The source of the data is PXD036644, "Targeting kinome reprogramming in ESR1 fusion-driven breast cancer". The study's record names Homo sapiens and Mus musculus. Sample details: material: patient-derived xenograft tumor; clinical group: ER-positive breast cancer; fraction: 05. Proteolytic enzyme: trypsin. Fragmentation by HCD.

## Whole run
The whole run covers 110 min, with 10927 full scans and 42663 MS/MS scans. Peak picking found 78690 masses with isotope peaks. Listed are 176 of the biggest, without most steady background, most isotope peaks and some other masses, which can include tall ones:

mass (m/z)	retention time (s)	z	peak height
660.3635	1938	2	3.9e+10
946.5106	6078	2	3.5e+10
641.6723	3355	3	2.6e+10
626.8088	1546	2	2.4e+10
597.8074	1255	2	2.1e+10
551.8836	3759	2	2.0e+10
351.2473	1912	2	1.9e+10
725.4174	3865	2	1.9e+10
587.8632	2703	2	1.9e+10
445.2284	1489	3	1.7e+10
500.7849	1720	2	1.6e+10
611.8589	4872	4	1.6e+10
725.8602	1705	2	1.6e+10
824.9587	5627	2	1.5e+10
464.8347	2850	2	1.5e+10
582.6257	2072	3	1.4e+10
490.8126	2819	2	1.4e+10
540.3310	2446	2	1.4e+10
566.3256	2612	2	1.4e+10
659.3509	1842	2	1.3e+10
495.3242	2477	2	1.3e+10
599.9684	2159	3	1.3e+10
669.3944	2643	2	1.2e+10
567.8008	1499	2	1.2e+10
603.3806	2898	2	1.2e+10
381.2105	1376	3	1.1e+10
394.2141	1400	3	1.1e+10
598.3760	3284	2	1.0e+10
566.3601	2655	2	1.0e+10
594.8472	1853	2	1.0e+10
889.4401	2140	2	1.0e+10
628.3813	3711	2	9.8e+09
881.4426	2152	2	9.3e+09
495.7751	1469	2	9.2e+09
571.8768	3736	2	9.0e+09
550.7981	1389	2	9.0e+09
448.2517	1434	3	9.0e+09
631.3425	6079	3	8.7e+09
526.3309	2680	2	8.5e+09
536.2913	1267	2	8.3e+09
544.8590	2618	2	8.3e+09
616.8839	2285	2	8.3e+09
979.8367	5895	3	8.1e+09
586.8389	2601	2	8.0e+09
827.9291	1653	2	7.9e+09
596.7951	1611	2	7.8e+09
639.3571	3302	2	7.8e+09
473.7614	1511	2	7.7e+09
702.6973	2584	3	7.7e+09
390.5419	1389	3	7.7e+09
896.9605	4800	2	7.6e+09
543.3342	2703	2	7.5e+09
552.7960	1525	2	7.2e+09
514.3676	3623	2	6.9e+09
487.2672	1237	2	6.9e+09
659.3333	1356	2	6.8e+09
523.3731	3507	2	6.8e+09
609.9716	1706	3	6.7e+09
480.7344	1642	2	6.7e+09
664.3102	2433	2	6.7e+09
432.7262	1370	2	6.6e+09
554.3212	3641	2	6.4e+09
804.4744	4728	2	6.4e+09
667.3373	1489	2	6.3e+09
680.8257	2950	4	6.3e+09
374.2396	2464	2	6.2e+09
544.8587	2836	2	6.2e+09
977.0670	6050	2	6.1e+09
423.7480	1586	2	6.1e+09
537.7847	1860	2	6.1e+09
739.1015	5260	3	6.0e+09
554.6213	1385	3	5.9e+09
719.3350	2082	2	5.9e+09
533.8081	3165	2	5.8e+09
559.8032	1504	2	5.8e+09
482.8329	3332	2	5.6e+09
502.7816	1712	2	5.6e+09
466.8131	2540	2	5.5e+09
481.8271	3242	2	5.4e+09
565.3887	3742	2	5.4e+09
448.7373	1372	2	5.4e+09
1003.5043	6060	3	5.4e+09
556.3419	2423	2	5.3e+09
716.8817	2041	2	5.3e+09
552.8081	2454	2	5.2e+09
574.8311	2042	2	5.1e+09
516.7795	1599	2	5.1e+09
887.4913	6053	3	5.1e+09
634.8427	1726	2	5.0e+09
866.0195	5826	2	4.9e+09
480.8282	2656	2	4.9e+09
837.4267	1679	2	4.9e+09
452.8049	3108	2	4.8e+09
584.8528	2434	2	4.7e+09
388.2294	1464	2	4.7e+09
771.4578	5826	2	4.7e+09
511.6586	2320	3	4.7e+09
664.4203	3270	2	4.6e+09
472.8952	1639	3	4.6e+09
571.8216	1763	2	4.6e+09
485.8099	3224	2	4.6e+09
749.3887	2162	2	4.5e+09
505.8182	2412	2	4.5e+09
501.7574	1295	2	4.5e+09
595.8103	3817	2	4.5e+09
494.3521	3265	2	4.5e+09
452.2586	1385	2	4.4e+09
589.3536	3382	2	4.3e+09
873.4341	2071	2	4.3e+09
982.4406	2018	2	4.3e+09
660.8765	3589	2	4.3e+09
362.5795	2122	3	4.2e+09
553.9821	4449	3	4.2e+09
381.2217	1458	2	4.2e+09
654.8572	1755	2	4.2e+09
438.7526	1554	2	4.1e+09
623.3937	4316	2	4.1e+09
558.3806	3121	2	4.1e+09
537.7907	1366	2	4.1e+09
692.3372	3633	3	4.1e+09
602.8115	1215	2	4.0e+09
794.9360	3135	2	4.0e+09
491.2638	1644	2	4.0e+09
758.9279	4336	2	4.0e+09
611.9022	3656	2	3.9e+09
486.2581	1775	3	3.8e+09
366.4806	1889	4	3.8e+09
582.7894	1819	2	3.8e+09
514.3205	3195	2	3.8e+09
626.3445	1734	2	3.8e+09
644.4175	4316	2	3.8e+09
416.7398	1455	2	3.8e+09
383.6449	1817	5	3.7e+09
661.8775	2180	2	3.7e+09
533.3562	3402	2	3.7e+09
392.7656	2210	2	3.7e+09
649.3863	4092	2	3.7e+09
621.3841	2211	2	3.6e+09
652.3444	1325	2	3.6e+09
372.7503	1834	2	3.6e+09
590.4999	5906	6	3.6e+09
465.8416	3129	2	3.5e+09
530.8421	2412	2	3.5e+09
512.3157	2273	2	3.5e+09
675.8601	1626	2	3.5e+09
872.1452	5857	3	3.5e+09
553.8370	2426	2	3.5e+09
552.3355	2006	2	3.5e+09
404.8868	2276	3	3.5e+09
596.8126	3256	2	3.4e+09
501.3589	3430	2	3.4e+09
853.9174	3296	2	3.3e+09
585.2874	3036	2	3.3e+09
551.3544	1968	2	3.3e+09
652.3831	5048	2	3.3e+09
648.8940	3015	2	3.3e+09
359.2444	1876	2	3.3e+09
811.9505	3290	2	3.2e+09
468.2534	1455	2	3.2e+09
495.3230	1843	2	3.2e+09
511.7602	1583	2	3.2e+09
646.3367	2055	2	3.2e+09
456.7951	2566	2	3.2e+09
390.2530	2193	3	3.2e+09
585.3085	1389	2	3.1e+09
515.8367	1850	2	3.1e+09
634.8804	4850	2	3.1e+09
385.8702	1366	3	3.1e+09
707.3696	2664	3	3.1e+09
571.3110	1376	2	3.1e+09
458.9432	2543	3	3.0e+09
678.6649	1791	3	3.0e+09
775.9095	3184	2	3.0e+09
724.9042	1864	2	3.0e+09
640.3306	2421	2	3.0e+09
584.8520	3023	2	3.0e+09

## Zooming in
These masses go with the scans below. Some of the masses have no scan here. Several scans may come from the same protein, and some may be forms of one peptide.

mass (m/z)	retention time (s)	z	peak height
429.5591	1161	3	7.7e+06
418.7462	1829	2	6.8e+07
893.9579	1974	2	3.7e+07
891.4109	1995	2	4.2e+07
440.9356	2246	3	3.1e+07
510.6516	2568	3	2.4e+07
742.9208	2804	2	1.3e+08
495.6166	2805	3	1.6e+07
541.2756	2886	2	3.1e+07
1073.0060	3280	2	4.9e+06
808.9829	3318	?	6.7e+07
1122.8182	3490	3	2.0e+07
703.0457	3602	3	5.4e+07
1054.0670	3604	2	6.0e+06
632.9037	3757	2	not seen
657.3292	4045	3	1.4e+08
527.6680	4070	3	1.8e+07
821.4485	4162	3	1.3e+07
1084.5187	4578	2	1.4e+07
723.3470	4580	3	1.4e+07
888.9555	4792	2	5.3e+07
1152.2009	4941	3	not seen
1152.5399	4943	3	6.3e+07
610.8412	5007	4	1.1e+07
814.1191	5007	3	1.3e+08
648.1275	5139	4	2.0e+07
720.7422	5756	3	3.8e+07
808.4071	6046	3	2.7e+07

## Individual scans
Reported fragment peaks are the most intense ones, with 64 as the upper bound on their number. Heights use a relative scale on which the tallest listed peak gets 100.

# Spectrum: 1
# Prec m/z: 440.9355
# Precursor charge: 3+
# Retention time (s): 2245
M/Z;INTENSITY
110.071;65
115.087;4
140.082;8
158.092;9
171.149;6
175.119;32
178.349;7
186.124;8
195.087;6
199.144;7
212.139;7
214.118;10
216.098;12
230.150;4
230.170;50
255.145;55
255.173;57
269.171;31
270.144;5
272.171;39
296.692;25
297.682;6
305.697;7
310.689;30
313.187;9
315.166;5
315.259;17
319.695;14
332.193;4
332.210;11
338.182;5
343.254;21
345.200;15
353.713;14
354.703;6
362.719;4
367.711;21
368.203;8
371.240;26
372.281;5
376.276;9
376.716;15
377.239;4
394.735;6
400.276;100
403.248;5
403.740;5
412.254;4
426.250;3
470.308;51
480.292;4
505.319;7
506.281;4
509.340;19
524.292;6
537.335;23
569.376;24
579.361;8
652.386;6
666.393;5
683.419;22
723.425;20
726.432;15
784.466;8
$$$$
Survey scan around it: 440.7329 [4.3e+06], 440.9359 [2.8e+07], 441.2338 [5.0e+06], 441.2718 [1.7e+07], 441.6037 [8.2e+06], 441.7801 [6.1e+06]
Candidates, best first:
* (tmt)-IGHTNVVVPR - 99%
Protein: Activity-dependent neuroprotector homeobox protein (ADNP, Q9H2P0)
Peak annotations:
- 110.071: H immonium
- 158.092: y1-NH3+
- 171.149: internal-VV-CO
- 175.119: y1+
- 186.124: y3++
- 195.087: internal-GH
- 199.144: internal-VV
- 214.118: internal-NV
- 216.098: internal-TN
- 230.170: intact tag
- 255.145: y2-NH3+
- 269.171: b3++
- 272.171: y2+
- 310.689: b4-H2O++
- 313.187: internal-NVV
- 315.166: internal-TNV
- 315.259: a1+
- 319.695: b4++
- 343.254: b1+
- 367.711: b5-H2O++
- 368.203: b5-NH3++
- 371.240: y3+
- 372.281: a2+
- 376.716: b5++
- 400.276: b2+
- 412.254: internal-NVVV
- 426.250: b6++
- 470.308: y4+
- 509.340: a3+
- 537.335: b3+
- 569.376: y5+
- 666.393: y6-NH3+
- 683.419: y6+
- 784.466: y7+

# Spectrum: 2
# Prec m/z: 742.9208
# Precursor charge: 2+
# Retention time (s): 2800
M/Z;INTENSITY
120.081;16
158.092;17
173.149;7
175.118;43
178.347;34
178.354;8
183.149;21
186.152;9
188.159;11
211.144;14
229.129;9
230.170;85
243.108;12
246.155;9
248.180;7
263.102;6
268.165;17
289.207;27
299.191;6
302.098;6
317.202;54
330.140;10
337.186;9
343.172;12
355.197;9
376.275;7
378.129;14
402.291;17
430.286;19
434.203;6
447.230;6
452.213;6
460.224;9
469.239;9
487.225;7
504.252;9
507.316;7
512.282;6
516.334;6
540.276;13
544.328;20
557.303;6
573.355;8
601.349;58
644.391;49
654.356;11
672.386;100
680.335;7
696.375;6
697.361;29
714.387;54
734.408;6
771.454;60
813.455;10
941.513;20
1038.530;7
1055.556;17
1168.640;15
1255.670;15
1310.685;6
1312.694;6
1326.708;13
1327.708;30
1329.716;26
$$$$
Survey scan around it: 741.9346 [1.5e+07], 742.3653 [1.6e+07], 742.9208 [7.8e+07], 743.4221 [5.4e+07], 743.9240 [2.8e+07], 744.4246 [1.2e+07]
Candidates, best first:
* (tmt)-SLNGAVPLGSNAR - 99%
Protein: Activity-dependent neuroprotector homeobox protein (ADNP, Q9H2P0)
Peak annotations:
- 158.092: y1-NH3+
- 175.118: y1+
- 183.149: internal-PL-CO
- 211.144: internal-PL
- 229.129: y2-NH3+
- 230.170: intact tag
- 243.108: internal-NGA
- 246.155: y2+
- 268.165: internal-AVP
- 289.207: a1+
- 317.202: b1+
- 330.140: internal-GSNA
- 343.172: y3-NH3+
- 355.197: internal-PLGS
- 402.291: a2+
- 430.286: b2+
- 447.230: y4+
- 469.239: internal-PLGSN
- 487.225: y5-NH3+
- 504.252: y5+
- 516.334: a3+
- 540.276: internal-PLGSNA
- 544.328: b3+
- 573.355: a4+
- 601.349: b4+
- 644.391: a5+
- 672.386: b5+
- 696.375: y7-H2O+
- 697.361: y7-NH3+
- 714.387: y7+
- 734.408: prec-NH3++
- 771.454: b6+
- 813.455: y8+
- 941.513: y10+
- 1038.530: y11-NH3+
- 1055.556: y11+
- 1168.640: y12+

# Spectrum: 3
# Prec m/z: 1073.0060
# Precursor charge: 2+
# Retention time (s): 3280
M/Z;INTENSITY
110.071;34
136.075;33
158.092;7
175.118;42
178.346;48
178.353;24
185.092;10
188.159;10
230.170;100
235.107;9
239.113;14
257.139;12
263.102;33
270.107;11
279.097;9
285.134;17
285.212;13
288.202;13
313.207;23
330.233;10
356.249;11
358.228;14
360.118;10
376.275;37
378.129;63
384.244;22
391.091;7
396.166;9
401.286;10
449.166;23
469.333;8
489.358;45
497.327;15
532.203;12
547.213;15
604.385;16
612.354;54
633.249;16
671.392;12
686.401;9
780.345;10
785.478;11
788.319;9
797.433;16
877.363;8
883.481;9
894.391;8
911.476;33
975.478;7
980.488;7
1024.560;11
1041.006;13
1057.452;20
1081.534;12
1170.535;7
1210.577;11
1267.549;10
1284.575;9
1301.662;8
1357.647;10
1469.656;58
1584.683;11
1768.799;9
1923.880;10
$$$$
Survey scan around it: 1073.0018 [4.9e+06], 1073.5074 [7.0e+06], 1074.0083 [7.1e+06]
Candidates, best first:
* (tmt)-M(ox)ALDGQNIYNAC(cam)C(cam)TLR - 99%
Protein: Polypyrimidine tract-binding protein 3 (PTBP3, O95758)
Peak annotations:
- 136.075: Y immonium
- 158.092: y1-NH3+
- 175.118: y1+
- 230.170: intact tag
- 288.202: y2+
- 384.244: b2-CH4SO+
- 497.327: b3-CH4SO+
- 612.354: b4-CH4SO+
- 780.345: y6+
- 797.433: b6-CH4SO+
- 877.363: y7-NH3+
- 894.391: y7+
- 911.476: b7-CH4SO+
- 975.478: b7+
- 1024.560: b8-CH4SO+
- 1041.006: prec-CH4SO++
- 1057.452: y8+
- 1170.535: y9+
- 1267.549: y10-NH3+
- 1284.575: y10+
- 1301.662: b10-CH4SO+
- 1469.656: y12+
- 1584.683: y13+
- 1768.799: y15+

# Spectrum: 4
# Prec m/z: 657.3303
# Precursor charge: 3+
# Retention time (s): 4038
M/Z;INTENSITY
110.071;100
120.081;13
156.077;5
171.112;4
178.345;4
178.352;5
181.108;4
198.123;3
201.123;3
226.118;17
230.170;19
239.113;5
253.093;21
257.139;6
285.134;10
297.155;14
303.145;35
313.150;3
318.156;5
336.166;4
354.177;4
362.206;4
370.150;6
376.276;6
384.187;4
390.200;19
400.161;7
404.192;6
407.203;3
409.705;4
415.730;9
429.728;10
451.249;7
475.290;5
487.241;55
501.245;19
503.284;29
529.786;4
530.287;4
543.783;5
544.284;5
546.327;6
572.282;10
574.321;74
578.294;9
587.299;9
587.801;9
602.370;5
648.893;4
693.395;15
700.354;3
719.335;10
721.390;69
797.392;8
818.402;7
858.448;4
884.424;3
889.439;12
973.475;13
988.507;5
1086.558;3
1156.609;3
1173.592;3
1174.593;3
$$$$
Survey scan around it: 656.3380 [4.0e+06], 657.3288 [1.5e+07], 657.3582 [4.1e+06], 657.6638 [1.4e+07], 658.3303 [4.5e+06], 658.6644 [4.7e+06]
Candidates, best first:
* (tmt)-C(cam)LAFHDISPQAPTHF - 99%
Protein: Adenosine 5'-monophosphoramidase HINT1 (HINT1, P49773)
Peak annotations:
- 110.071: H immonium
- 120.081: F immonium
- 198.123: internal-PQ-CO
- 201.123: internal-IS
- 226.118: internal-PQ
- 230.170: intact tag
- 239.113: internal-TH
- 253.093: internal-HD
- 285.134: y2-H2O+
- 297.155: internal-PQA
- 303.145: y2+
- 313.150: internal-SPQ
- 318.156: internal-PTH-H2O
- 336.166: internal-PTH
- 362.206: a1+
- 384.187: internal-SPQA
- 390.200: b1+
- 400.161: internal-FHD
- 404.192: y3+
- 407.203: internal-APTH
- 429.728: b5++
- 475.290: a2+
- 487.241: b6++
- 501.245: y4+
- 503.284: b2+
- 543.783: b7++
- 544.284: b7++ isotope
- 546.327: a3+
- 572.282: y5+
- 574.321: b3+
- 578.294: b8-H2O++
- 587.299: b8++
- 587.801: b8++ isotope
- 693.395: a4+
- 721.390: b4+
- 797.392: y7+
- 858.448: b5+
- 884.424: y8+
- 973.475: b6+
- 1086.558: b7+
- 1173.592: b8+
- 1174.593: b8+ isotope

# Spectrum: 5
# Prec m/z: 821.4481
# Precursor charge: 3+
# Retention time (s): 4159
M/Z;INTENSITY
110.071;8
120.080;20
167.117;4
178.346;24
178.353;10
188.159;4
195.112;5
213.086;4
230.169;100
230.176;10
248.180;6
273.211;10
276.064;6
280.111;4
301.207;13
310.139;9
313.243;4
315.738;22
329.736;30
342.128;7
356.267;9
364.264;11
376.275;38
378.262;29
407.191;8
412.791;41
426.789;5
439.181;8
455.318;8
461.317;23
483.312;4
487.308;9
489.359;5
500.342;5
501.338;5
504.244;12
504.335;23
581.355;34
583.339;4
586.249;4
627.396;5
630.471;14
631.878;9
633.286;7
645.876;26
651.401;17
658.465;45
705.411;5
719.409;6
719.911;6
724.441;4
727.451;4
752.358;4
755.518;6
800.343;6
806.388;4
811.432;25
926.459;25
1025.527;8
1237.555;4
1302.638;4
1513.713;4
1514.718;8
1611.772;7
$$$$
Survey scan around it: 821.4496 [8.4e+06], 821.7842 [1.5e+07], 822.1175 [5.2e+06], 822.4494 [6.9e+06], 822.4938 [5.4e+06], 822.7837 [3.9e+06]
Candidates, best first:
* (tmt)-AK(tmt)PPPPDEFVDC(cam)FQK(tmt) - 99%
Protein: Epidermal growth factor receptor kinase substrate 8 (Eps8, Q08509, Mus musculus)
Peak annotations:
- 120.080: F immonium
- 167.117: internal-PP-CO
- 195.112: internal-PP
- 213.086: internal-PD
- 230.169: intact tag
- 273.211: a1+
- 276.064: internal-DC(cam)
- 301.207: b1+
- 310.139: internal-PPD
- 329.736: b2++
- 342.128: internal-PDE
- 376.275: y1+
- 378.262: b3++
- 407.191: internal-PPPD
- 426.789: b4++
- 439.181: internal-PPDE
- 455.318: internal-K(tmt)P
- 487.308: y2-NH3+
- 504.244: internal-PPPPD
- 504.335: y2+
- 581.355: b7++
- 586.249: internal-PPDEF
- 630.471: a2+
- 633.286: internal-PPPPDE
- 645.876: b8++
- 651.401: y3+
- 658.465: b2+
- 719.409: b9++
- 719.911: b9++ isotope
- 755.518: b3+
- 811.432: y4+
- 926.459: y5+
- 1025.527: y6+
- 1513.713: y10+

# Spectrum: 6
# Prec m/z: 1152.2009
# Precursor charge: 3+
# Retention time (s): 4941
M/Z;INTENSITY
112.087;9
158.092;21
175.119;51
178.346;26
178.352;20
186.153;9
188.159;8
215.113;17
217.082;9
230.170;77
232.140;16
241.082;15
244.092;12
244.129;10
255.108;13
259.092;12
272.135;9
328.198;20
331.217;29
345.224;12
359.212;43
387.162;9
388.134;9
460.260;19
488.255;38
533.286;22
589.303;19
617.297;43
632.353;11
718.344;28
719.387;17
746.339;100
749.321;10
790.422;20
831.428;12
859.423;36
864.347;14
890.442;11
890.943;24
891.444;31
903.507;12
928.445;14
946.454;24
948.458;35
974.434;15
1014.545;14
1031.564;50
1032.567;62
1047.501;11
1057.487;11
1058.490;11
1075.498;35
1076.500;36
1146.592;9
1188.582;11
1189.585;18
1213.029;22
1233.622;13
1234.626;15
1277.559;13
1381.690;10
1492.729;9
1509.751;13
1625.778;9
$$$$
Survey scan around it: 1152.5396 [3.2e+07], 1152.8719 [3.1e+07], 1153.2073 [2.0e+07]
Candidates, best first:
* (tmt)-EEEEISELQEDDRDQFSDQLASVGMLGR - 99%
Protein: Exportin-4 (XPO4, Q9C0E2)
Peak annotations:
- 112.087: R-NH3 immonium
- 158.092: y1-NH3+
- 175.119: y1+
- 215.113: y2-NH3+
- 217.082: internal-SE
- 230.170: intact tag
- 232.140: y2+
- 241.082: internal-EE-H2O
- 244.092: internal-DQ
- 244.129: internal-SVG
- 259.092: internal-EE
- 272.135: internal-DR
- 328.198: y3-NH3+
- 331.217: a1+
- 345.224: y3+
- 359.212: b1+
- 387.162: internal-DDR
- 388.134: internal-EEE
- 460.260: a2+
- 488.255: b2+
- 533.286: y5+
- 589.303: a3+
- 617.297: b3+
- 632.353: y6+
- 718.344: a4+
- 719.387: y7+
- 746.339: b4+
- 790.422: y8+
- 831.428: a5+
- 859.423: b5+
- 890.442: y16++
- 903.507: y9+
- 928.445: b6-H2O+
- 946.454: b6+
- 1014.545: y10-NH3+
- 1031.564: y10+
- 1032.567: y10+ isotope
- 1047.501: a7+
- 1057.487: b7-H2O+
- 1058.490: b7-H2O+ isotope
- 1075.498: b7+
- 1076.500: b7+ isotope
- 1146.592: y11+
- 1188.582: b8+
- 1233.622: y12+
- 1234.626: y12+ isotope

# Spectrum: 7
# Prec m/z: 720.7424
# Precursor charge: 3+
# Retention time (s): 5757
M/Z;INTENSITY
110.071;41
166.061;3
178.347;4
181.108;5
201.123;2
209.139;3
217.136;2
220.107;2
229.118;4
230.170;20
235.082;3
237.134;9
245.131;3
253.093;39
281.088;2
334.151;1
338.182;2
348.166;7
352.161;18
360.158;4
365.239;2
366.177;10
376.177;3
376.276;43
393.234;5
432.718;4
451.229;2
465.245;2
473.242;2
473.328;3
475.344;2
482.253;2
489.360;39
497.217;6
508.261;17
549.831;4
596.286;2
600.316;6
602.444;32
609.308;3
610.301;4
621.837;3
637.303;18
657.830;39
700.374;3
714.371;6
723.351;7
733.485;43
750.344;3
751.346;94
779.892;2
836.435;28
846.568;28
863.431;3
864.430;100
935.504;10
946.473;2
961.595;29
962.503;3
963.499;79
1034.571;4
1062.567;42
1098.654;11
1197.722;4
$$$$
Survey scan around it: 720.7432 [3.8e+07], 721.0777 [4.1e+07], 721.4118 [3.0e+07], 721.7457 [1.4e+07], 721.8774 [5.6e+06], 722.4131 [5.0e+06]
Candidates, best first:
* (tmt)-YDENLVVHDIMLLK(tmt) - 99%
Protein: Chymase (Cma1, P21844, Mus musculus)
Peak annotations:
- 110.071: H immonium
- 201.123: internal-DI-CO
- 209.139: internal-VH-CO
- 217.136: internal-IM-CO
- 229.118: internal-DI
- 230.170: intact tag
- 237.134: internal-VH
- 245.131: internal-IM
- 253.093: internal-HD
- 352.161: internal-VHD
- 360.158: internal-DIM
- 365.239: a1+
- 366.177: internal-HDI
- 376.276: y1+
- 393.234: b1+
- 451.229: internal-VVHD
- 465.245: internal-VHDI
- 473.242: internal-DIML
- 489.360: y2+
- 497.217: internal-HDIM
- 508.261: b2+
- 549.831: y7++
- 600.316: b8++
- 602.444: y3+
- 609.308: a3+
- 637.303: b3+
- 657.830: b9++
- 714.371: b10++
- 723.351: a4+
- 733.485: y4+
- 751.346: b4+
- 779.892: b11++
- 836.435: b12++
- 846.568: y5+
- 864.430: b5+
- 935.504: a6+
- 946.473: b6-NH3+
- 961.595: y6+
- 963.499: b6+
- 1034.571: a7+
- 1062.567: b7+
- 1098.654: y7+
- 1197.722: y8+

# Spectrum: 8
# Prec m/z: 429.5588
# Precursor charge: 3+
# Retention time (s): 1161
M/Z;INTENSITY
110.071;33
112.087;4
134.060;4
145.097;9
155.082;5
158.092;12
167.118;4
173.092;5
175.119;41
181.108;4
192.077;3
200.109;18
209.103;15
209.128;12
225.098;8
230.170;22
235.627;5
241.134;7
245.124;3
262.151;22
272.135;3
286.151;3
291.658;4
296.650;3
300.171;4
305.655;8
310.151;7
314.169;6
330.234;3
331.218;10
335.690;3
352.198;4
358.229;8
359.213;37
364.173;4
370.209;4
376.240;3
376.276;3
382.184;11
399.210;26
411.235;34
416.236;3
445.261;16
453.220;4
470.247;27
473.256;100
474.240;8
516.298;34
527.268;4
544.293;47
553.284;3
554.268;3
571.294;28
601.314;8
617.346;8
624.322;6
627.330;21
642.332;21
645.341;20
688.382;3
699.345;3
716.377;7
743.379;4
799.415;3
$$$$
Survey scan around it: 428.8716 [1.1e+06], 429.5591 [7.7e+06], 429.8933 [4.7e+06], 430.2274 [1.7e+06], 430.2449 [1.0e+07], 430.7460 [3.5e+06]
Candidates, best first:
* (tmt)-ENATATAHSR - 99%
Protein: NHS-like protein 2 (NHSL2, Q5HYW2)
Peak annotations:
- 110.071: H immonium
- 112.087: R-NH3 immonium
- 145.097: internal-AT-CO
- 155.082: internal-AT-H2O
- 158.092: y1-NH3+
- 173.092: internal-AT
- 175.119: y1+
- 181.108: internal-AH-CO
- 200.109: y3++
- 209.103: internal-AH
- 225.098: internal-HS
- 230.170: intact tag
- 235.627: y4++
- 245.124: y2-NH3+
- 262.151: y2+
- 286.151: y5++
- 310.151: internal-TAH
- 331.218: a1+
- 359.213: b1+
- 382.184: y3-NH3+
- 399.210: y3+
- 445.261: a2+
- 453.220: y4-NH3+
- 470.247: y4+
- 473.256: b2+
- 516.298: a3+
- 527.268: b3-NH3+
- 544.293: b3+
- 553.284: y5-H2O+
- 554.268: y5-NH3+
- 571.294: y5+
- 617.346: a4+
- 624.322: y6-H2O+
- 627.330: b4-H2O+
- 642.332: y6+
- 645.341: b4+
- 688.382: a5+
- 699.345: b5-NH3+
- 716.377: b5+
- 743.379: y7+
- 799.415: b6-H2O+

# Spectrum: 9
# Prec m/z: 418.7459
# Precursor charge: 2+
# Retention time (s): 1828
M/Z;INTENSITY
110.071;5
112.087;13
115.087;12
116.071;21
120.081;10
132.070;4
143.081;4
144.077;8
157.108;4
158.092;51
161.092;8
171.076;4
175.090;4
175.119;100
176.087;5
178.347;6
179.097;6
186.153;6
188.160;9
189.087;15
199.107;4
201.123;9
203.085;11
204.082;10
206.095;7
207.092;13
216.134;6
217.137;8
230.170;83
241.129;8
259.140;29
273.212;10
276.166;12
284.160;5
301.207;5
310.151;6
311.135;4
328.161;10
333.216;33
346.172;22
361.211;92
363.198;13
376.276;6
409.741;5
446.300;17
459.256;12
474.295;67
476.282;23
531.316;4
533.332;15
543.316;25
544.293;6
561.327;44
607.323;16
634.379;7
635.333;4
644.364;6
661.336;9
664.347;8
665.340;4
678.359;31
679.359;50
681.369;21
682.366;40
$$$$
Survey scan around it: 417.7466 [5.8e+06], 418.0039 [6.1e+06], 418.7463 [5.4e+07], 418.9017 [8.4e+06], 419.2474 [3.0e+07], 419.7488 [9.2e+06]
Candidates, best first: none found

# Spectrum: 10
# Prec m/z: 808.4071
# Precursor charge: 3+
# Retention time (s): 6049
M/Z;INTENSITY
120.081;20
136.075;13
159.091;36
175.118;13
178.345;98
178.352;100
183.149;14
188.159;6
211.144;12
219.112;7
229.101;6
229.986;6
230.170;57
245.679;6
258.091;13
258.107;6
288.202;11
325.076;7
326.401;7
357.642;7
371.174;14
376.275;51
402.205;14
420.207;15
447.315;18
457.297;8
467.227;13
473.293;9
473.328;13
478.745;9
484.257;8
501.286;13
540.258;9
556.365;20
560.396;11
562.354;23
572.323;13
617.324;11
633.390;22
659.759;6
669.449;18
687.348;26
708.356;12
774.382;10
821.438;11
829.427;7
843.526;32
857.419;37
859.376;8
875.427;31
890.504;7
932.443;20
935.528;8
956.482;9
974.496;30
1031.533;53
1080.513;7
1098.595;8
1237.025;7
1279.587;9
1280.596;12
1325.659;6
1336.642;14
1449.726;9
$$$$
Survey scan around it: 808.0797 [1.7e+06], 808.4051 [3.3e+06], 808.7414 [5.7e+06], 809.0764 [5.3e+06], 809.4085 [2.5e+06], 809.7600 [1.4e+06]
Candidates, best first:
* (tmt)-DGVADSTVISSMPC(cam)LLMELR - 80%
* (tmt)-DGVADSTVLSSMPC(cam)LLMELR - 15%
Leucine and isoleucine cannot be told apart here.
Protein: Isoform 2 of Protein ARK2N (ARK2N, Q96B23-2) (or a close relative)
Peak annotations, assuming the first:
- 175.118: y1+
- 230.170: intact tag
- 288.202: y2+
- 371.174: internal-PC(cam)L
- 473.293: a3+
- 484.257: internal-PC(cam)LL
- 501.286: b3+
- 572.323: b4+
- 687.348: b5+
- 774.382: b6+
- 857.419: b7-H2O+
- 875.427: b7+
- 956.482: b8-H2O+
- 974.496: b8+
- 1031.533: y8+
- 1336.642: y11+
- 1449.726: y12+

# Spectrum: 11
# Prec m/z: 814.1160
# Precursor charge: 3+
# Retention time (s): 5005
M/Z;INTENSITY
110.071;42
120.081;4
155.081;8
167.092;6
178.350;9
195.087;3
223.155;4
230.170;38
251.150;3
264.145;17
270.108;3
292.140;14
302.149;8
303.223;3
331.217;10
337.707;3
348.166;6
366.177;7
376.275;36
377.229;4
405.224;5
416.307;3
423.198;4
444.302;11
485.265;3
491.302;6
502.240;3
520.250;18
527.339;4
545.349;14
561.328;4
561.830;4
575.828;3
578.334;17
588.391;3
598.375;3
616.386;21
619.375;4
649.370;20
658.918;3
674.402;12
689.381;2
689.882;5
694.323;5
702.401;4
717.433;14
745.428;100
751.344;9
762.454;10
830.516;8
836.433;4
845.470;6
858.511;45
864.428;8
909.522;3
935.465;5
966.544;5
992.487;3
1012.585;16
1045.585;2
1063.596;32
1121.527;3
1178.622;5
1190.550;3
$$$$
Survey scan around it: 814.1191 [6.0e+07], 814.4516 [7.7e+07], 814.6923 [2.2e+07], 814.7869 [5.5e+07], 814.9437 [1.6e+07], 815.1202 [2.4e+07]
Candidates, best first:
* (tmt)-TITAEIPGHLDPGFLASDK(tmt) - 99%
Protein: Isoform 2 of Protein ARK2N (ARK2N, Q96B23-2)
Peak annotations:
- 110.071: H immonium
- 120.081: F immonium
- 155.081: internal-PG
- 167.092: internal-GH-CO
- 195.087: internal-GH
- 223.155: internal-HL-CO
- 230.170: intact tag
- 251.150: internal-HL
- 270.108: internal-DPG
- 292.140: internal-PGH
- 302.149: internal-PGF
- 303.223: a1+
- 331.217: b1+
- 366.177: internal-HLD
- 376.275: y1+
- 405.224: internal-IPGH
- 416.307: a2+
- 423.198: internal-GHLD
- 444.302: b2+
- 491.302: y2+
- 520.250: internal-PGHLD
- 527.339: b3-H2O+
- 545.349: b3+
- 578.334: y3+
- 588.391: a4+
- 598.375: b4-H2O+
- 616.386: b4+
- 649.370: y4+
- 689.381: b11++
- 717.433: a5+
- 745.428: b5+
- 762.454: y5+
- 830.516: a6+
- 858.511: b6+
- 909.522: y6+
- 966.544: y7+
- 1012.585: b8+
- 1045.585: y8-H2O+
- 1063.596: y8+
- 1178.622: y9+

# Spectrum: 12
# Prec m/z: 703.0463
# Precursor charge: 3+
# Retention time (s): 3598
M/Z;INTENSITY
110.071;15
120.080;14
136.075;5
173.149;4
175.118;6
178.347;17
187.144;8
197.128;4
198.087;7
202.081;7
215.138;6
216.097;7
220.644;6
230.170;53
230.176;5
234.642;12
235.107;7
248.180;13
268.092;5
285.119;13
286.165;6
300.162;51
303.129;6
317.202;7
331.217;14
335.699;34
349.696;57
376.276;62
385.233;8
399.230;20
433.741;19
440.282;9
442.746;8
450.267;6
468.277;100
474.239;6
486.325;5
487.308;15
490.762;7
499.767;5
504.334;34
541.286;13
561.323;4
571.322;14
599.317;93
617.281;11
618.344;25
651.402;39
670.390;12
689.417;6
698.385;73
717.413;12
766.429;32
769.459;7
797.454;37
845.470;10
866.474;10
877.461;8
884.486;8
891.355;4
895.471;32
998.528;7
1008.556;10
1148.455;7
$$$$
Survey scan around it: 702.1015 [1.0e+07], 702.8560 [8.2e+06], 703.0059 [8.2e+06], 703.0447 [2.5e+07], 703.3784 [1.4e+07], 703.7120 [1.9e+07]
Candidates, best first:
* (tmt)-THMVVSNTLEDFQK(tmt) - 99%
Protein: Bifunctional glutamate/proline--tRNA ligase (Eprs1, Q8CGC7, Mus musculus)
Peak annotations:
- 110.071: H immonium
- 120.080: F immonium
- 187.144: internal-TL-CO
- 197.128: internal-TL-H2O
- 198.087: internal-NT-H2O
- 202.081: internal-SN
- 215.138: internal-TL
- 216.097: internal-NT
- 230.170: intact tag
- 234.642: b2++
- 285.119: internal-SNT-H2O
- 300.162: b3++
- 303.129: internal-SNT
- 331.217: b1+
- 349.696: b4++
- 376.276: y1+
- 399.230: b5++
- 433.741: b6-H2O++
- 440.282: a2+
- 442.746: b6++
- 450.267: b2-H2O+
- 468.277: b2+
- 486.325: y2-H2O+
- 487.308: y2-NH3+
- 490.762: b7-H2O++
- 499.767: b7++
- 504.334: y2+
- 541.286: b8-H2O++
- 571.322: a3+
- 599.317: b3+
- 651.402: y3+
- 670.390: a4+
- 698.385: b4+
- 766.429: y4+
- 769.459: a5+
- 797.454: b5+
- 866.474: b6-H2O+
- 877.461: y5-H2O+
- 884.486: b6+
- 895.471: y5+
- 998.528: b7+
- 1008.556: y6+

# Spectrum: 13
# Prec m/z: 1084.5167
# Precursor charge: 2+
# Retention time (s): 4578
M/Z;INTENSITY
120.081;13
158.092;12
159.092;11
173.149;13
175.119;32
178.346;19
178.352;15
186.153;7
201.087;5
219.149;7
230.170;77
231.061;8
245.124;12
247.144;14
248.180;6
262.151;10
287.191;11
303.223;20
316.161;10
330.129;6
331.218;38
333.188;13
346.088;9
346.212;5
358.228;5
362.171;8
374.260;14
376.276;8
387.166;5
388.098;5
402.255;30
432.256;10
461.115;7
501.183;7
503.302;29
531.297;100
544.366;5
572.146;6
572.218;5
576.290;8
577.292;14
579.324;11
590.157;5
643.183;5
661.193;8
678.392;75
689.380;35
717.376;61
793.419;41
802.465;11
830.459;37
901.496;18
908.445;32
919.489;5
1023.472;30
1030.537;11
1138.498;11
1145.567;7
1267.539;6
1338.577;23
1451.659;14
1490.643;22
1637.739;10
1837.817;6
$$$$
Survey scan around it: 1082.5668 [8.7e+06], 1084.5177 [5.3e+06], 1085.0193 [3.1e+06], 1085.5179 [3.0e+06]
Candidates, best first:
* (tmt)-TAEWIAEDDDDVFVASR - 99%
Protein: NHS-like protein 2 (NHSL2, Q5HYW2)
Peak annotations:
- 120.081: F immonium
- 158.092: y1-NH3+
- 159.092: W immonium
- 175.119: y1+
- 201.087: internal-AE
- 219.149: internal-VF-CO
- 230.170: intact tag
- 231.061: internal-DD
- 245.124: y2-NH3+
- 247.144: internal-VF
- 262.151: y2+
- 303.223: a1+
- 316.161: y3-NH3+
- 330.129: internal-DDV
- 331.218: b1+
- 333.188: y3+
- 346.088: internal-DDD
- 346.212: internal-VFV
- 362.171: internal-DVF
- 374.260: a2+
- 387.166: internal-AEW
- 402.255: b2+
- 432.256: y4+
- 461.115: internal-DDDD
- 503.302: a3+
- 531.297: b3+
- 579.324: y5+
- 678.392: y6+
- 689.380: a4+
- 717.376: b4+
- 793.419: y7+
- 802.465: a5+
- 830.459: b5+
- 901.496: b6+
- 908.445: y8+
- 1023.472: y9+
- 1030.537: b7+
- 1138.498: y10+
- 1145.567: b8+
- 1267.539: y11+
- 1338.577: y12+
- 1451.659: y13+
- 1490.643: b11+
- 1637.739: y14+
- 1837.817: y16+

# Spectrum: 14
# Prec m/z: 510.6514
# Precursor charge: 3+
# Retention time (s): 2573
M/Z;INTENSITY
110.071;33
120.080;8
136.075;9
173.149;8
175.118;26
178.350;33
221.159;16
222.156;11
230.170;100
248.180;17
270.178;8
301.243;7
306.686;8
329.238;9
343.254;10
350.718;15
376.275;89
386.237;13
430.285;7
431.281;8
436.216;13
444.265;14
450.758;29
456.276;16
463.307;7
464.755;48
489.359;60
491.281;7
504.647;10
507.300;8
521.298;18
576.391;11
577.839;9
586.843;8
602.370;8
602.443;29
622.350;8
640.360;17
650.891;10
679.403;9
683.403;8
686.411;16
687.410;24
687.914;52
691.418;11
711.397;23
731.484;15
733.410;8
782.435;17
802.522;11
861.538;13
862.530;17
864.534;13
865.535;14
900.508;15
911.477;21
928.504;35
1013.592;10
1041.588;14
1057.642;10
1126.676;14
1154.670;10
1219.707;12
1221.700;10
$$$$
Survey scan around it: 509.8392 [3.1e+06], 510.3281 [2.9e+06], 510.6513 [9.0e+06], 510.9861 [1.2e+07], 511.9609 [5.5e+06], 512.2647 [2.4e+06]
Candidates, best first:
* (tmt)-SRPSAAELLK(tmt) - 99%
Protein: NHS-like protein 2 (NHSL2, Q5HYW2)
Peak annotations:
- 230.170: intact tag
- 376.275: y1+
- 456.276: b2-NH3+
- 464.755: b7++
- 489.359: y2+
- 504.647: prec-H2O+++
- 521.298: b8++
- 577.839: b9++
- 602.443: y3+
- 640.360: b4-NH3+
- 711.397: b5-NH3+
- 731.484: y4+
- 782.435: b6-NH3+
- 802.522: y5+
- 900.508: a7+
- 911.477: b7-NH3+
- 928.504: b7+
- 1013.592: a8+
- 1041.588: b8+
- 1057.642: y8+
- 1126.676: a9+
- 1154.670: b9+

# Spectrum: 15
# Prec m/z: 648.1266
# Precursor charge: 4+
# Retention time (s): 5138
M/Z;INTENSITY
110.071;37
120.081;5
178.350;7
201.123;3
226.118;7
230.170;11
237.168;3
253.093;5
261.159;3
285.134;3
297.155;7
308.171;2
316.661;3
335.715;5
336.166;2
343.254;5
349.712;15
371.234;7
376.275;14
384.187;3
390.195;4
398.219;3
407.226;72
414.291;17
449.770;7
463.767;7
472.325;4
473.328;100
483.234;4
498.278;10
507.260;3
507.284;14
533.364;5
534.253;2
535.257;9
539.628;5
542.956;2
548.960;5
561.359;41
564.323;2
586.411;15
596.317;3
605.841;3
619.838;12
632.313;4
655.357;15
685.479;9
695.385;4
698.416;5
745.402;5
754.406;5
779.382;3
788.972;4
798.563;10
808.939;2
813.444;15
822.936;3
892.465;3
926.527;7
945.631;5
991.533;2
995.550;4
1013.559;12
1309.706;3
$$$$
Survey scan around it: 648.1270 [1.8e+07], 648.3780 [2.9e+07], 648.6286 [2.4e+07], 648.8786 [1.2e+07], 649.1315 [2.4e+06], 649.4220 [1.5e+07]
Candidates, best first:
* (tmt)-LAFHDISPQAPTHFLVIPK(tmt) - 99%
Protein: Adenosine 5'-monophosphoramidase HINT1 (HINT1, P49773)
Peak annotations:
- 110.071: H immonium
- 120.081: F immonium
- 201.123: internal-IS
- 226.118: internal-PQ
- 230.170: intact tag
- 237.168: y2++
- 253.093: internal-HD
- 261.159: internal-FL
- 285.134: internal-FH
- 297.155: internal-PQA
- 336.166: internal-PTH
- 343.254: b1+
- 349.712: b4++
- 376.275: y1+
- 384.187: internal-SPQA
- 398.219: b5-H2O++
- 407.226: b5++
- 414.291: b2+
- 463.767: b6++
- 473.328: y2+
- 483.234: internal-PTHF
- 498.278: b7-H2O++
- 507.284: b7++
- 533.364: a3+
- 548.960: b13+++
- 561.359: b3+
- 586.411: y3+
- 596.317: internal-PTHFL
- 619.838: b9++
- 632.313: internal-PQAPTH
- 655.357: b10++
- 685.479: y4+
- 695.385: internal-PTHFLV
- 698.416: b4+
- 745.402: b12-H2O++
- 754.406: b12++
- 788.972: y12++
- 798.563: y5+
- 813.444: b5+
- 822.936: b13++
- 926.527: b6+
- 945.631: y6+
- 995.550: b7-H2O+
- 1013.559: b7+
- 1309.706: b10+

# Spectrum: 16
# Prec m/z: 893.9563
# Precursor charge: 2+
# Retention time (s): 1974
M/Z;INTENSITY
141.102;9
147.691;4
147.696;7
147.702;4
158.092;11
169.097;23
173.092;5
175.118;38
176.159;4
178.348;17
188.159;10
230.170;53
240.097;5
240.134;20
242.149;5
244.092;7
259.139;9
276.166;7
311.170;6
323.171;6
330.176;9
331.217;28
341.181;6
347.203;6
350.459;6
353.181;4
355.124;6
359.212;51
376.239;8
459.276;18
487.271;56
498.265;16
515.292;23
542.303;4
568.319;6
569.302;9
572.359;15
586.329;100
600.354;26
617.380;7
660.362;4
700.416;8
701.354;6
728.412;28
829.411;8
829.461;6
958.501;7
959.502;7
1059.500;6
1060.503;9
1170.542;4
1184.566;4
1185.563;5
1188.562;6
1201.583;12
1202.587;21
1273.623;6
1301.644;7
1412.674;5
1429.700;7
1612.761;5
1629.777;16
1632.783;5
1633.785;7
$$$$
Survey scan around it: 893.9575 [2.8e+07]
Candidates, best first:
* (tmt)-EQLQTEQDAPAATR - 99%
Protein: E3 ubiquitin-protein ligase RNF170 (RNF170, Q96K19)
Peak annotations:
- 141.102: internal-AP-CO
- 158.092: y1-NH3+
- 169.097: internal-AP
- 173.092: internal-AT
- 175.118: y1+
- 230.170: intact tag
- 240.134: internal-APA
- 242.149: internal-QL
- 244.092: internal-QD
- 259.139: y2-NH3+
- 276.166: y2+
- 311.170: internal-APAA
- 330.176: y3-NH3+
- 331.217: a1+
- 341.181: internal-PAAT
- 347.203: y3+
- 359.212: b1+
- 459.276: a2+
- 487.271: b2+
- 498.265: y5-NH3+
- 515.292: y5+
- 568.319: y6-H2O+
- 569.302: y6-NH3+
- 572.359: a3+
- 586.329: y6+
- 600.354: b3+
- 700.416: a4+
- 701.354: y7+
- 728.412: b4+
- 829.411: y8+
- 829.461: b5+
- 958.501: b6+
- 959.502: b6+ isotope
- 1059.500: y10+
- 1170.542: y11-NH3+
- 1184.566: b8-NH3+
- 1185.563: b8-NH3+ isotope
- 1201.583: b8+

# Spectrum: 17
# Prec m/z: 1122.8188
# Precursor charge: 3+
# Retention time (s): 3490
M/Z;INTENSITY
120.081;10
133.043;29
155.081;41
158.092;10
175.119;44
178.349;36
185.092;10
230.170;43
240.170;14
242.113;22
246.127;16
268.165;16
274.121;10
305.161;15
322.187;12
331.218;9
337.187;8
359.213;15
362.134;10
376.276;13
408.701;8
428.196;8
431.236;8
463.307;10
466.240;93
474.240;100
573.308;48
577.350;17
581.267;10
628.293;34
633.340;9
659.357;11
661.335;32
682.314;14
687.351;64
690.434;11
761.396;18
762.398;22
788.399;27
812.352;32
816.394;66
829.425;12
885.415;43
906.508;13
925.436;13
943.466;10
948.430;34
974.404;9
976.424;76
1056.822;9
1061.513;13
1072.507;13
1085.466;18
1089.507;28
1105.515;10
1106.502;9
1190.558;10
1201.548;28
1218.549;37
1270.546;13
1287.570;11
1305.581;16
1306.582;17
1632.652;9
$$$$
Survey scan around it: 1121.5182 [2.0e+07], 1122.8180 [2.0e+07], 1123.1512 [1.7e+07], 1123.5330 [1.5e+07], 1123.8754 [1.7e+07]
Candidates, best first: no peptide assigned
Part of the spectrum fits: (tmt)-GESASPANEEITEEQNGTANGFSEINSK(tmt) (3+, m/z 1123.53): y1+ 376.276, y2+ 463.307, y3+ 577.350, b5+ 661.335, y4+ 690.434, b7+ 829.425, y6+ 906.508, b8+ 943.466, b9+ 1072.507, b10+ 1201.548

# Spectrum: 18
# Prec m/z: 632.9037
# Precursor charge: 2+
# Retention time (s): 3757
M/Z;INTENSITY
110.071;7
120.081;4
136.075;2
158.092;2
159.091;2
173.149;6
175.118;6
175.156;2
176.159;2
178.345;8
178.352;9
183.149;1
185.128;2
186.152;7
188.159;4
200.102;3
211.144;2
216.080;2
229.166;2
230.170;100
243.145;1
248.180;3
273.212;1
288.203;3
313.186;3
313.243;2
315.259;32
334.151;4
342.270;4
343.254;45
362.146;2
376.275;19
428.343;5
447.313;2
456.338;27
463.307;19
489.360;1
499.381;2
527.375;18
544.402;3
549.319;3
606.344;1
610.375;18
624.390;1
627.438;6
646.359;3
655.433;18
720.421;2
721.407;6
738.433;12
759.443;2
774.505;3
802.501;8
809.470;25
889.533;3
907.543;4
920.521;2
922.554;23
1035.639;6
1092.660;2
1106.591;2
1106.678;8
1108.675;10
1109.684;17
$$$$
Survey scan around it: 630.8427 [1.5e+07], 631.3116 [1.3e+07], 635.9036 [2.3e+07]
Candidates, best first:
* (tmt)-IIAQFSK(tmt) - 99%
Protein: NHS-like protein 2 (NHSL2, Q5HYW2) (or a close relative)
Peak annotations:
- 120.081: F immonium
- 185.128: internal-IA
- 200.102: internal-AQ
- 230.170: intact tag
- 313.186: internal-IAQ
- 315.259: a1+
- 343.254: b1+
- 376.275: y1+
- 428.343: a2+
- 456.338: b2+
- 463.307: y2+
- 499.381: a3+
- 527.375: b3+
- 610.375: y3+
- 624.390: prec-NH3++
- 627.438: a4+
- 655.433: b4+
- 720.421: y4-H2O+
- 721.407: y4-NH3+
- 738.433: y4+
- 774.505: a5+
- 802.501: b5+
- 809.470: y5+
- 889.533: b6+
- 922.554: y6+

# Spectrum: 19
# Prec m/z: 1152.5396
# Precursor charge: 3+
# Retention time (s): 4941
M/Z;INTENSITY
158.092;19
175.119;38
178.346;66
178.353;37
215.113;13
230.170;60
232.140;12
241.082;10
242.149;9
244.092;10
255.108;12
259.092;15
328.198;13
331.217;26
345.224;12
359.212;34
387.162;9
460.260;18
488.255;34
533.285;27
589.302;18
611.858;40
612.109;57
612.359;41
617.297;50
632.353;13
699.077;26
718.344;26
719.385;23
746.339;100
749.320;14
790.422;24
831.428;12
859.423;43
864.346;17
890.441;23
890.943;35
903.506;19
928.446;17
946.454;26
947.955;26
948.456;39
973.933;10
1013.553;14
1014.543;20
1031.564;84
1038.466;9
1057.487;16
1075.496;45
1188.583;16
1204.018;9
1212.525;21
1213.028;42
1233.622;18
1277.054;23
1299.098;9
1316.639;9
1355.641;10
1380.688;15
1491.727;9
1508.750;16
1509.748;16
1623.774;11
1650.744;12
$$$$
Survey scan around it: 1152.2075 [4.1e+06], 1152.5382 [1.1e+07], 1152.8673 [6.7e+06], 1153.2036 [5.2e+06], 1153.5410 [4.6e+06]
Candidates, best first:
* (tmt)-EEEEISELQEDDRDQFSDQLASVGMLGR via the M+1 peak - 80%
* another sequence or form - 20%
Protein: Exportin-4 (XPO4, Q9C0E2), if the peptide is right
Peak annotations:
- 158.092: y1-NH3+
- 175.119: y1+
- 215.113: y2-NH3+
- 230.170: intact tag
- 232.140: y2+
- 241.082: internal-EE-H2O
- 242.149: internal-LQ
- 244.092: internal-DQ
- 259.092: internal-EE
- 328.198: y3-NH3+
- 331.217: a1+
- 345.224: y3+
- 359.212: b1+
- 387.162: internal-DDR
- 460.260: a2+
- 488.255: b2+
- 533.285: y5+
- 589.302: a3+
- 617.297: b3+
- 632.353: y6+
- 718.344: a4+
- 719.385: y7+
- 746.339: b4+
- 790.422: y8+
- 831.428: a5+
- 859.423: b5+
- 890.441: y16++
- 890.943: y16++ isotope
- 903.506: y9+
- 928.446: b6-H2O+
- 946.454: b6+
- 947.955: y17++
- 948.456: y17++ isotope
- 973.933: b14++
- 1013.553: y10-H2O+
- 1014.543: y10-NH3+
- 1031.564: y10+
- 1057.487: b7-H2O+
- 1075.496: b7+
- 1188.583: b8+
- 1204.018: b18-NH3++
- 1212.525: b18++
- 1213.028: b18++ isotope
- 1233.622: y12+
- 1316.639: b9+
- 1380.688: y13+
- 1491.727: y14-NH3+
- 1508.750: y14+
- 1509.748: y14+ isotope
- 1623.774: y15+

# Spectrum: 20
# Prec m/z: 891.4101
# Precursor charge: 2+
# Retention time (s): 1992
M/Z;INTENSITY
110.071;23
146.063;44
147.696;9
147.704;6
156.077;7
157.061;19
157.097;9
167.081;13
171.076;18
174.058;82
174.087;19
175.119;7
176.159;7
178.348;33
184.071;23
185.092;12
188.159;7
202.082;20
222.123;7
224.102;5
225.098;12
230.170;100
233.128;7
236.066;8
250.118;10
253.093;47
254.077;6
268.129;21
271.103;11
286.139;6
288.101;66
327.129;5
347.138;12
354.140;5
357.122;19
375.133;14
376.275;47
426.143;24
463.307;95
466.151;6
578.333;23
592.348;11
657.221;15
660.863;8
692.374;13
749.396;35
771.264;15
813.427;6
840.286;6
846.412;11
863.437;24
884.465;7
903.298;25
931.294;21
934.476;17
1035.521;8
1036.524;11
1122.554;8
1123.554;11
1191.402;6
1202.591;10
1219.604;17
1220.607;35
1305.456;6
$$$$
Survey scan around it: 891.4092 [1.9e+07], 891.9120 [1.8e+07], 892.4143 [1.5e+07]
Candidates, best first:
* (ac)-MNSSTPSTANGNDSK(tmt) - 99%
Protein: Polypyrimidine tract-binding protein 3 (PTBP3, O95758)
Peak annotations:
- 146.063: a1+
- 157.097: internal-PS-CO
- 167.081: internal-PS-H2O
- 174.058: b1+
- 174.087: internal-NS-CO
- 184.071: internal-NS-H2O
- 185.092: internal-PS
- 202.082: internal-NS
- 230.170: intact tag
- 268.129: internal-STP-H2O
- 286.139: internal-STP
- 288.101: b2+
- 347.138: a3+
- 357.122: b3-H2O+
- 375.133: b3+
- 376.275: y1+
- 463.307: y2+
- 578.333: y3+
- 692.374: y4+
- 749.396: y5+
- 846.412: y6-NH3+
- 863.437: y6+
- 934.476: y7+
- 1035.521: y8+
- 1122.554: y9+
- 1123.554: y9+ isotope
- 1202.591: y10-NH3+
- 1219.604: y10+

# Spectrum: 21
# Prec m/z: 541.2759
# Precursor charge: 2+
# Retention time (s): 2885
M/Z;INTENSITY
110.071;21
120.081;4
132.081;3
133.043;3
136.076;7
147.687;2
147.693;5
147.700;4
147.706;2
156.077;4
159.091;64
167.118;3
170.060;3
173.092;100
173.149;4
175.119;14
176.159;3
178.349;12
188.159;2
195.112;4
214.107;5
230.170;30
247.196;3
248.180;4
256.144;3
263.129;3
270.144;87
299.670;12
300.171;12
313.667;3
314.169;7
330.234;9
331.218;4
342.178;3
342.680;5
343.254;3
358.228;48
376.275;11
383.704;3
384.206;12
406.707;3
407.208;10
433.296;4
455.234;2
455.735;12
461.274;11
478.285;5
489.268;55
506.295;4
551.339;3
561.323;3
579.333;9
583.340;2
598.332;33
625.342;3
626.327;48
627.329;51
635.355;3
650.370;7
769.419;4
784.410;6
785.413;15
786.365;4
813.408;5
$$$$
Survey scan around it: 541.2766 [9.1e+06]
Candidates, best first:
* (tmt)-QMHWPPG - 75%
* another sequence or form - 25%
Protein: Adenosine 5'-monophosphoramidase HINT1 (HINT1, P49773), if the peptide is right
Peak annotations:
- 110.071: H immonium
- 159.091: W immonium
- 167.118: internal-PP-CO
- 173.092: y2+
- 195.112: internal-PP
- 230.170: intact tag
- 270.144: y3+
- 330.234: a1+
- 358.228: b1+
- 406.707: b4++
- 455.234: b5++
- 461.274: a2+
- 489.268: b2+
- 598.332: a3+
- 626.327: b3+

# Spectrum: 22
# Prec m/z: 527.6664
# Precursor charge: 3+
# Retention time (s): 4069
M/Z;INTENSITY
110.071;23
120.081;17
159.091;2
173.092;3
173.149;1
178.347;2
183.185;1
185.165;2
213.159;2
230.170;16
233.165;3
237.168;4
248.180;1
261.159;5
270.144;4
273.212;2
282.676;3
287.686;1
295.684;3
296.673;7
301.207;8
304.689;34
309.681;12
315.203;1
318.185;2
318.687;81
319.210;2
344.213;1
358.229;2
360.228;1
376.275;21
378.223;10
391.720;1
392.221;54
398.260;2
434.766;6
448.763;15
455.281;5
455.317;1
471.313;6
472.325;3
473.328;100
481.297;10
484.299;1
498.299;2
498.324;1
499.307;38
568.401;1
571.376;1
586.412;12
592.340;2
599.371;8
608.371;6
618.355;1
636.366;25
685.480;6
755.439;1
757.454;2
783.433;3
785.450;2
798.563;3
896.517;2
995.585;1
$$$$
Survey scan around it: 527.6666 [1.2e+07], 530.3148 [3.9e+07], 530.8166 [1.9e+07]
Relative to scan 15, this peptide measures about 1008.50 Da lighter. Shared peaks include that scan's y1+, y2+, y2++, y3+, y4+ and y5+. Shifted by that mass, divided by the ion's charge: scan 15's b10+ to 301.207 (b1+ here), b13++ to 318.687 (b4++ here).
Candidates, best first:
* (tmt)-APTHFLVIPK(tmt) - 99%
Protein: Adenosine 5'-monophosphoramidase HINT1 (HINT1, P49773)
Peak annotations:
- 110.071: H immonium
- 120.081: F immonium
- 185.165: internal-LV-CO
- 213.159: internal-LV
- 230.170: intact tag
- 233.165: internal-FL-CO
- 237.168: y2++
- 261.159: internal-FL
- 273.212: a1+
- 301.207: b1+
- 309.681: b4-H2O++
- 318.687: b4++
- 360.228: internal-FLV
- 376.275: y1+
- 392.221: b5++
- 398.260: b2+
- 448.763: b6++
- 455.317: y2-H2O+
- 471.313: a3+
- 473.328: y2+
- 481.297: b3-H2O+
- 498.299: b7++
- 499.307: b3+
- 568.401: y3-H2O+
- 586.412: y3+
- 608.371: a4+
- 618.355: b4-H2O+
- 636.366: b4+
- 685.480: y4+
- 755.439: a5+
- 783.433: b5+
- 798.563: y5+
- 896.517: b6+
- 995.585: b7+

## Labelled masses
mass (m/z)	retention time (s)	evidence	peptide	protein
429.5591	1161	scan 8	(tmt)-ENATATAHSR	NHSL2
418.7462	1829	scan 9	no label	-
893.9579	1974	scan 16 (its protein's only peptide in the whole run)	(tmt)-EQLQTEQDAPAATR	RNF170 (rests on one peptide)
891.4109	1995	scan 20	(ac)-MNSSTPSTANGNDSK(tmt)	PTBP3
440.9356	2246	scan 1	(tmt)-IGHTNVVVPR	ADNP
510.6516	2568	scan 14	(tmt)-SRPSAAELLK(tmt)	NHSL2
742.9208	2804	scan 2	(tmt)-SLNGAVPLGSNAR	ADNP
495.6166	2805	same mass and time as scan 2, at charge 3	(tmt)-SLNGAVPLGSNAR	ADNP
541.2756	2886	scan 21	(tmt)-QMHWPPG (uncertain)	HINT1, if the peptide is right
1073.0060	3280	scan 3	(tmt)-M(ox)ALDGQNIYNAC(cam)C(cam)TLR	PTBP3
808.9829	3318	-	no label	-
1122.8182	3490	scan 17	no label	-
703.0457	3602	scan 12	(tmt)-THMVVSNTLEDFQK(tmt)	Eprs1
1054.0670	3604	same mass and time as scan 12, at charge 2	(tmt)-THMVVSNTLEDFQK(tmt)	Eprs1
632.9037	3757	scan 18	(tmt)-IIAQFSK(tmt)	NHSL2 (or a close relative)
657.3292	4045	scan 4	(tmt)-C(cam)LAFHDISPQAPTHF	HINT1
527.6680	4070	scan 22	(tmt)-APTHFLVIPK(tmt)	HINT1
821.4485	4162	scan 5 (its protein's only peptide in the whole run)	(tmt)-AK(tmt)PPPPDEFVDC(cam)FQK(tmt)	Eps8 (rests on one peptide)
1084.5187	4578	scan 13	(tmt)-TAEWIAEDDDDVFVASR	NHSL2
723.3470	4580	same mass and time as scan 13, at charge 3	(tmt)-TAEWIAEDDDDVFVASR	NHSL2
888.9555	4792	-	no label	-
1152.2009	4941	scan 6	(tmt)-EEEEISELQEDDRDQFSDQLASVGMLGR	XPO4
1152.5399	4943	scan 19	(tmt)-EEEEISELQEDDRDQFSDQLASVGMLGR via the M+1 peak (uncertain)	XPO4, if the peptide is right
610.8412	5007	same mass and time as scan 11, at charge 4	(tmt)-TITAEIPGHLDPGFLASDK(tmt)	ARK2N
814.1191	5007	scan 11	(tmt)-TITAEIPGHLDPGFLASDK(tmt)	ARK2N
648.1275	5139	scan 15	(tmt)-LAFHDISPQAPTHFLVIPK(tmt)	HINT1
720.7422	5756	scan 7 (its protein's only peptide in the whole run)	(tmt)-YDENLVVHDIMLLK(tmt)	Cma1 (rests on one peptide)
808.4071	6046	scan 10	(tmt)-DGVADSTVISSMPC(cam)LLMELR (I or L uncertain)	ARK2N (or a close relative)

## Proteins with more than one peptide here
- Scans 1 and 2: 2 peptides of Activity-dependent neuroprotector homeobox protein (ADNP, Q9H2P0). These scans cover residues 204-216 and 255-264 of its 1102 residues.
- Scans 3 and 20: 2 peptides of Polypyrimidine tract-binding protein 3 (PTBP3, O95758). These scans cover residues 32-46 and 237-252 of its 552 residues.
- Scans 4, 15 and 22: 3 peptides of Adenosine 5'-monophosphoramidase HINT1 (HINT1, P49773). These scans cover residues 38-57 of its 126 residues. Scan 21 may belong here too.
- Scans 8, 13, 14 and 18: 4 peptides of NHS-like protein 2 (NHSL2, Q5HYW2). These scans cover residues 101-110, 1092-1108, 1191-1200 and 1209-1215 of its 1225 residues. 1 of the peptides could also come from a close relative.
- Scans 10 and 11: 2 peptides of Isoform 2 of Protein ARK2N (ARK2N, Q96B23-2). These scans cover residues 44-63 and 232-250 of its 343 residues. 1 of the peptides could also come from a close relative.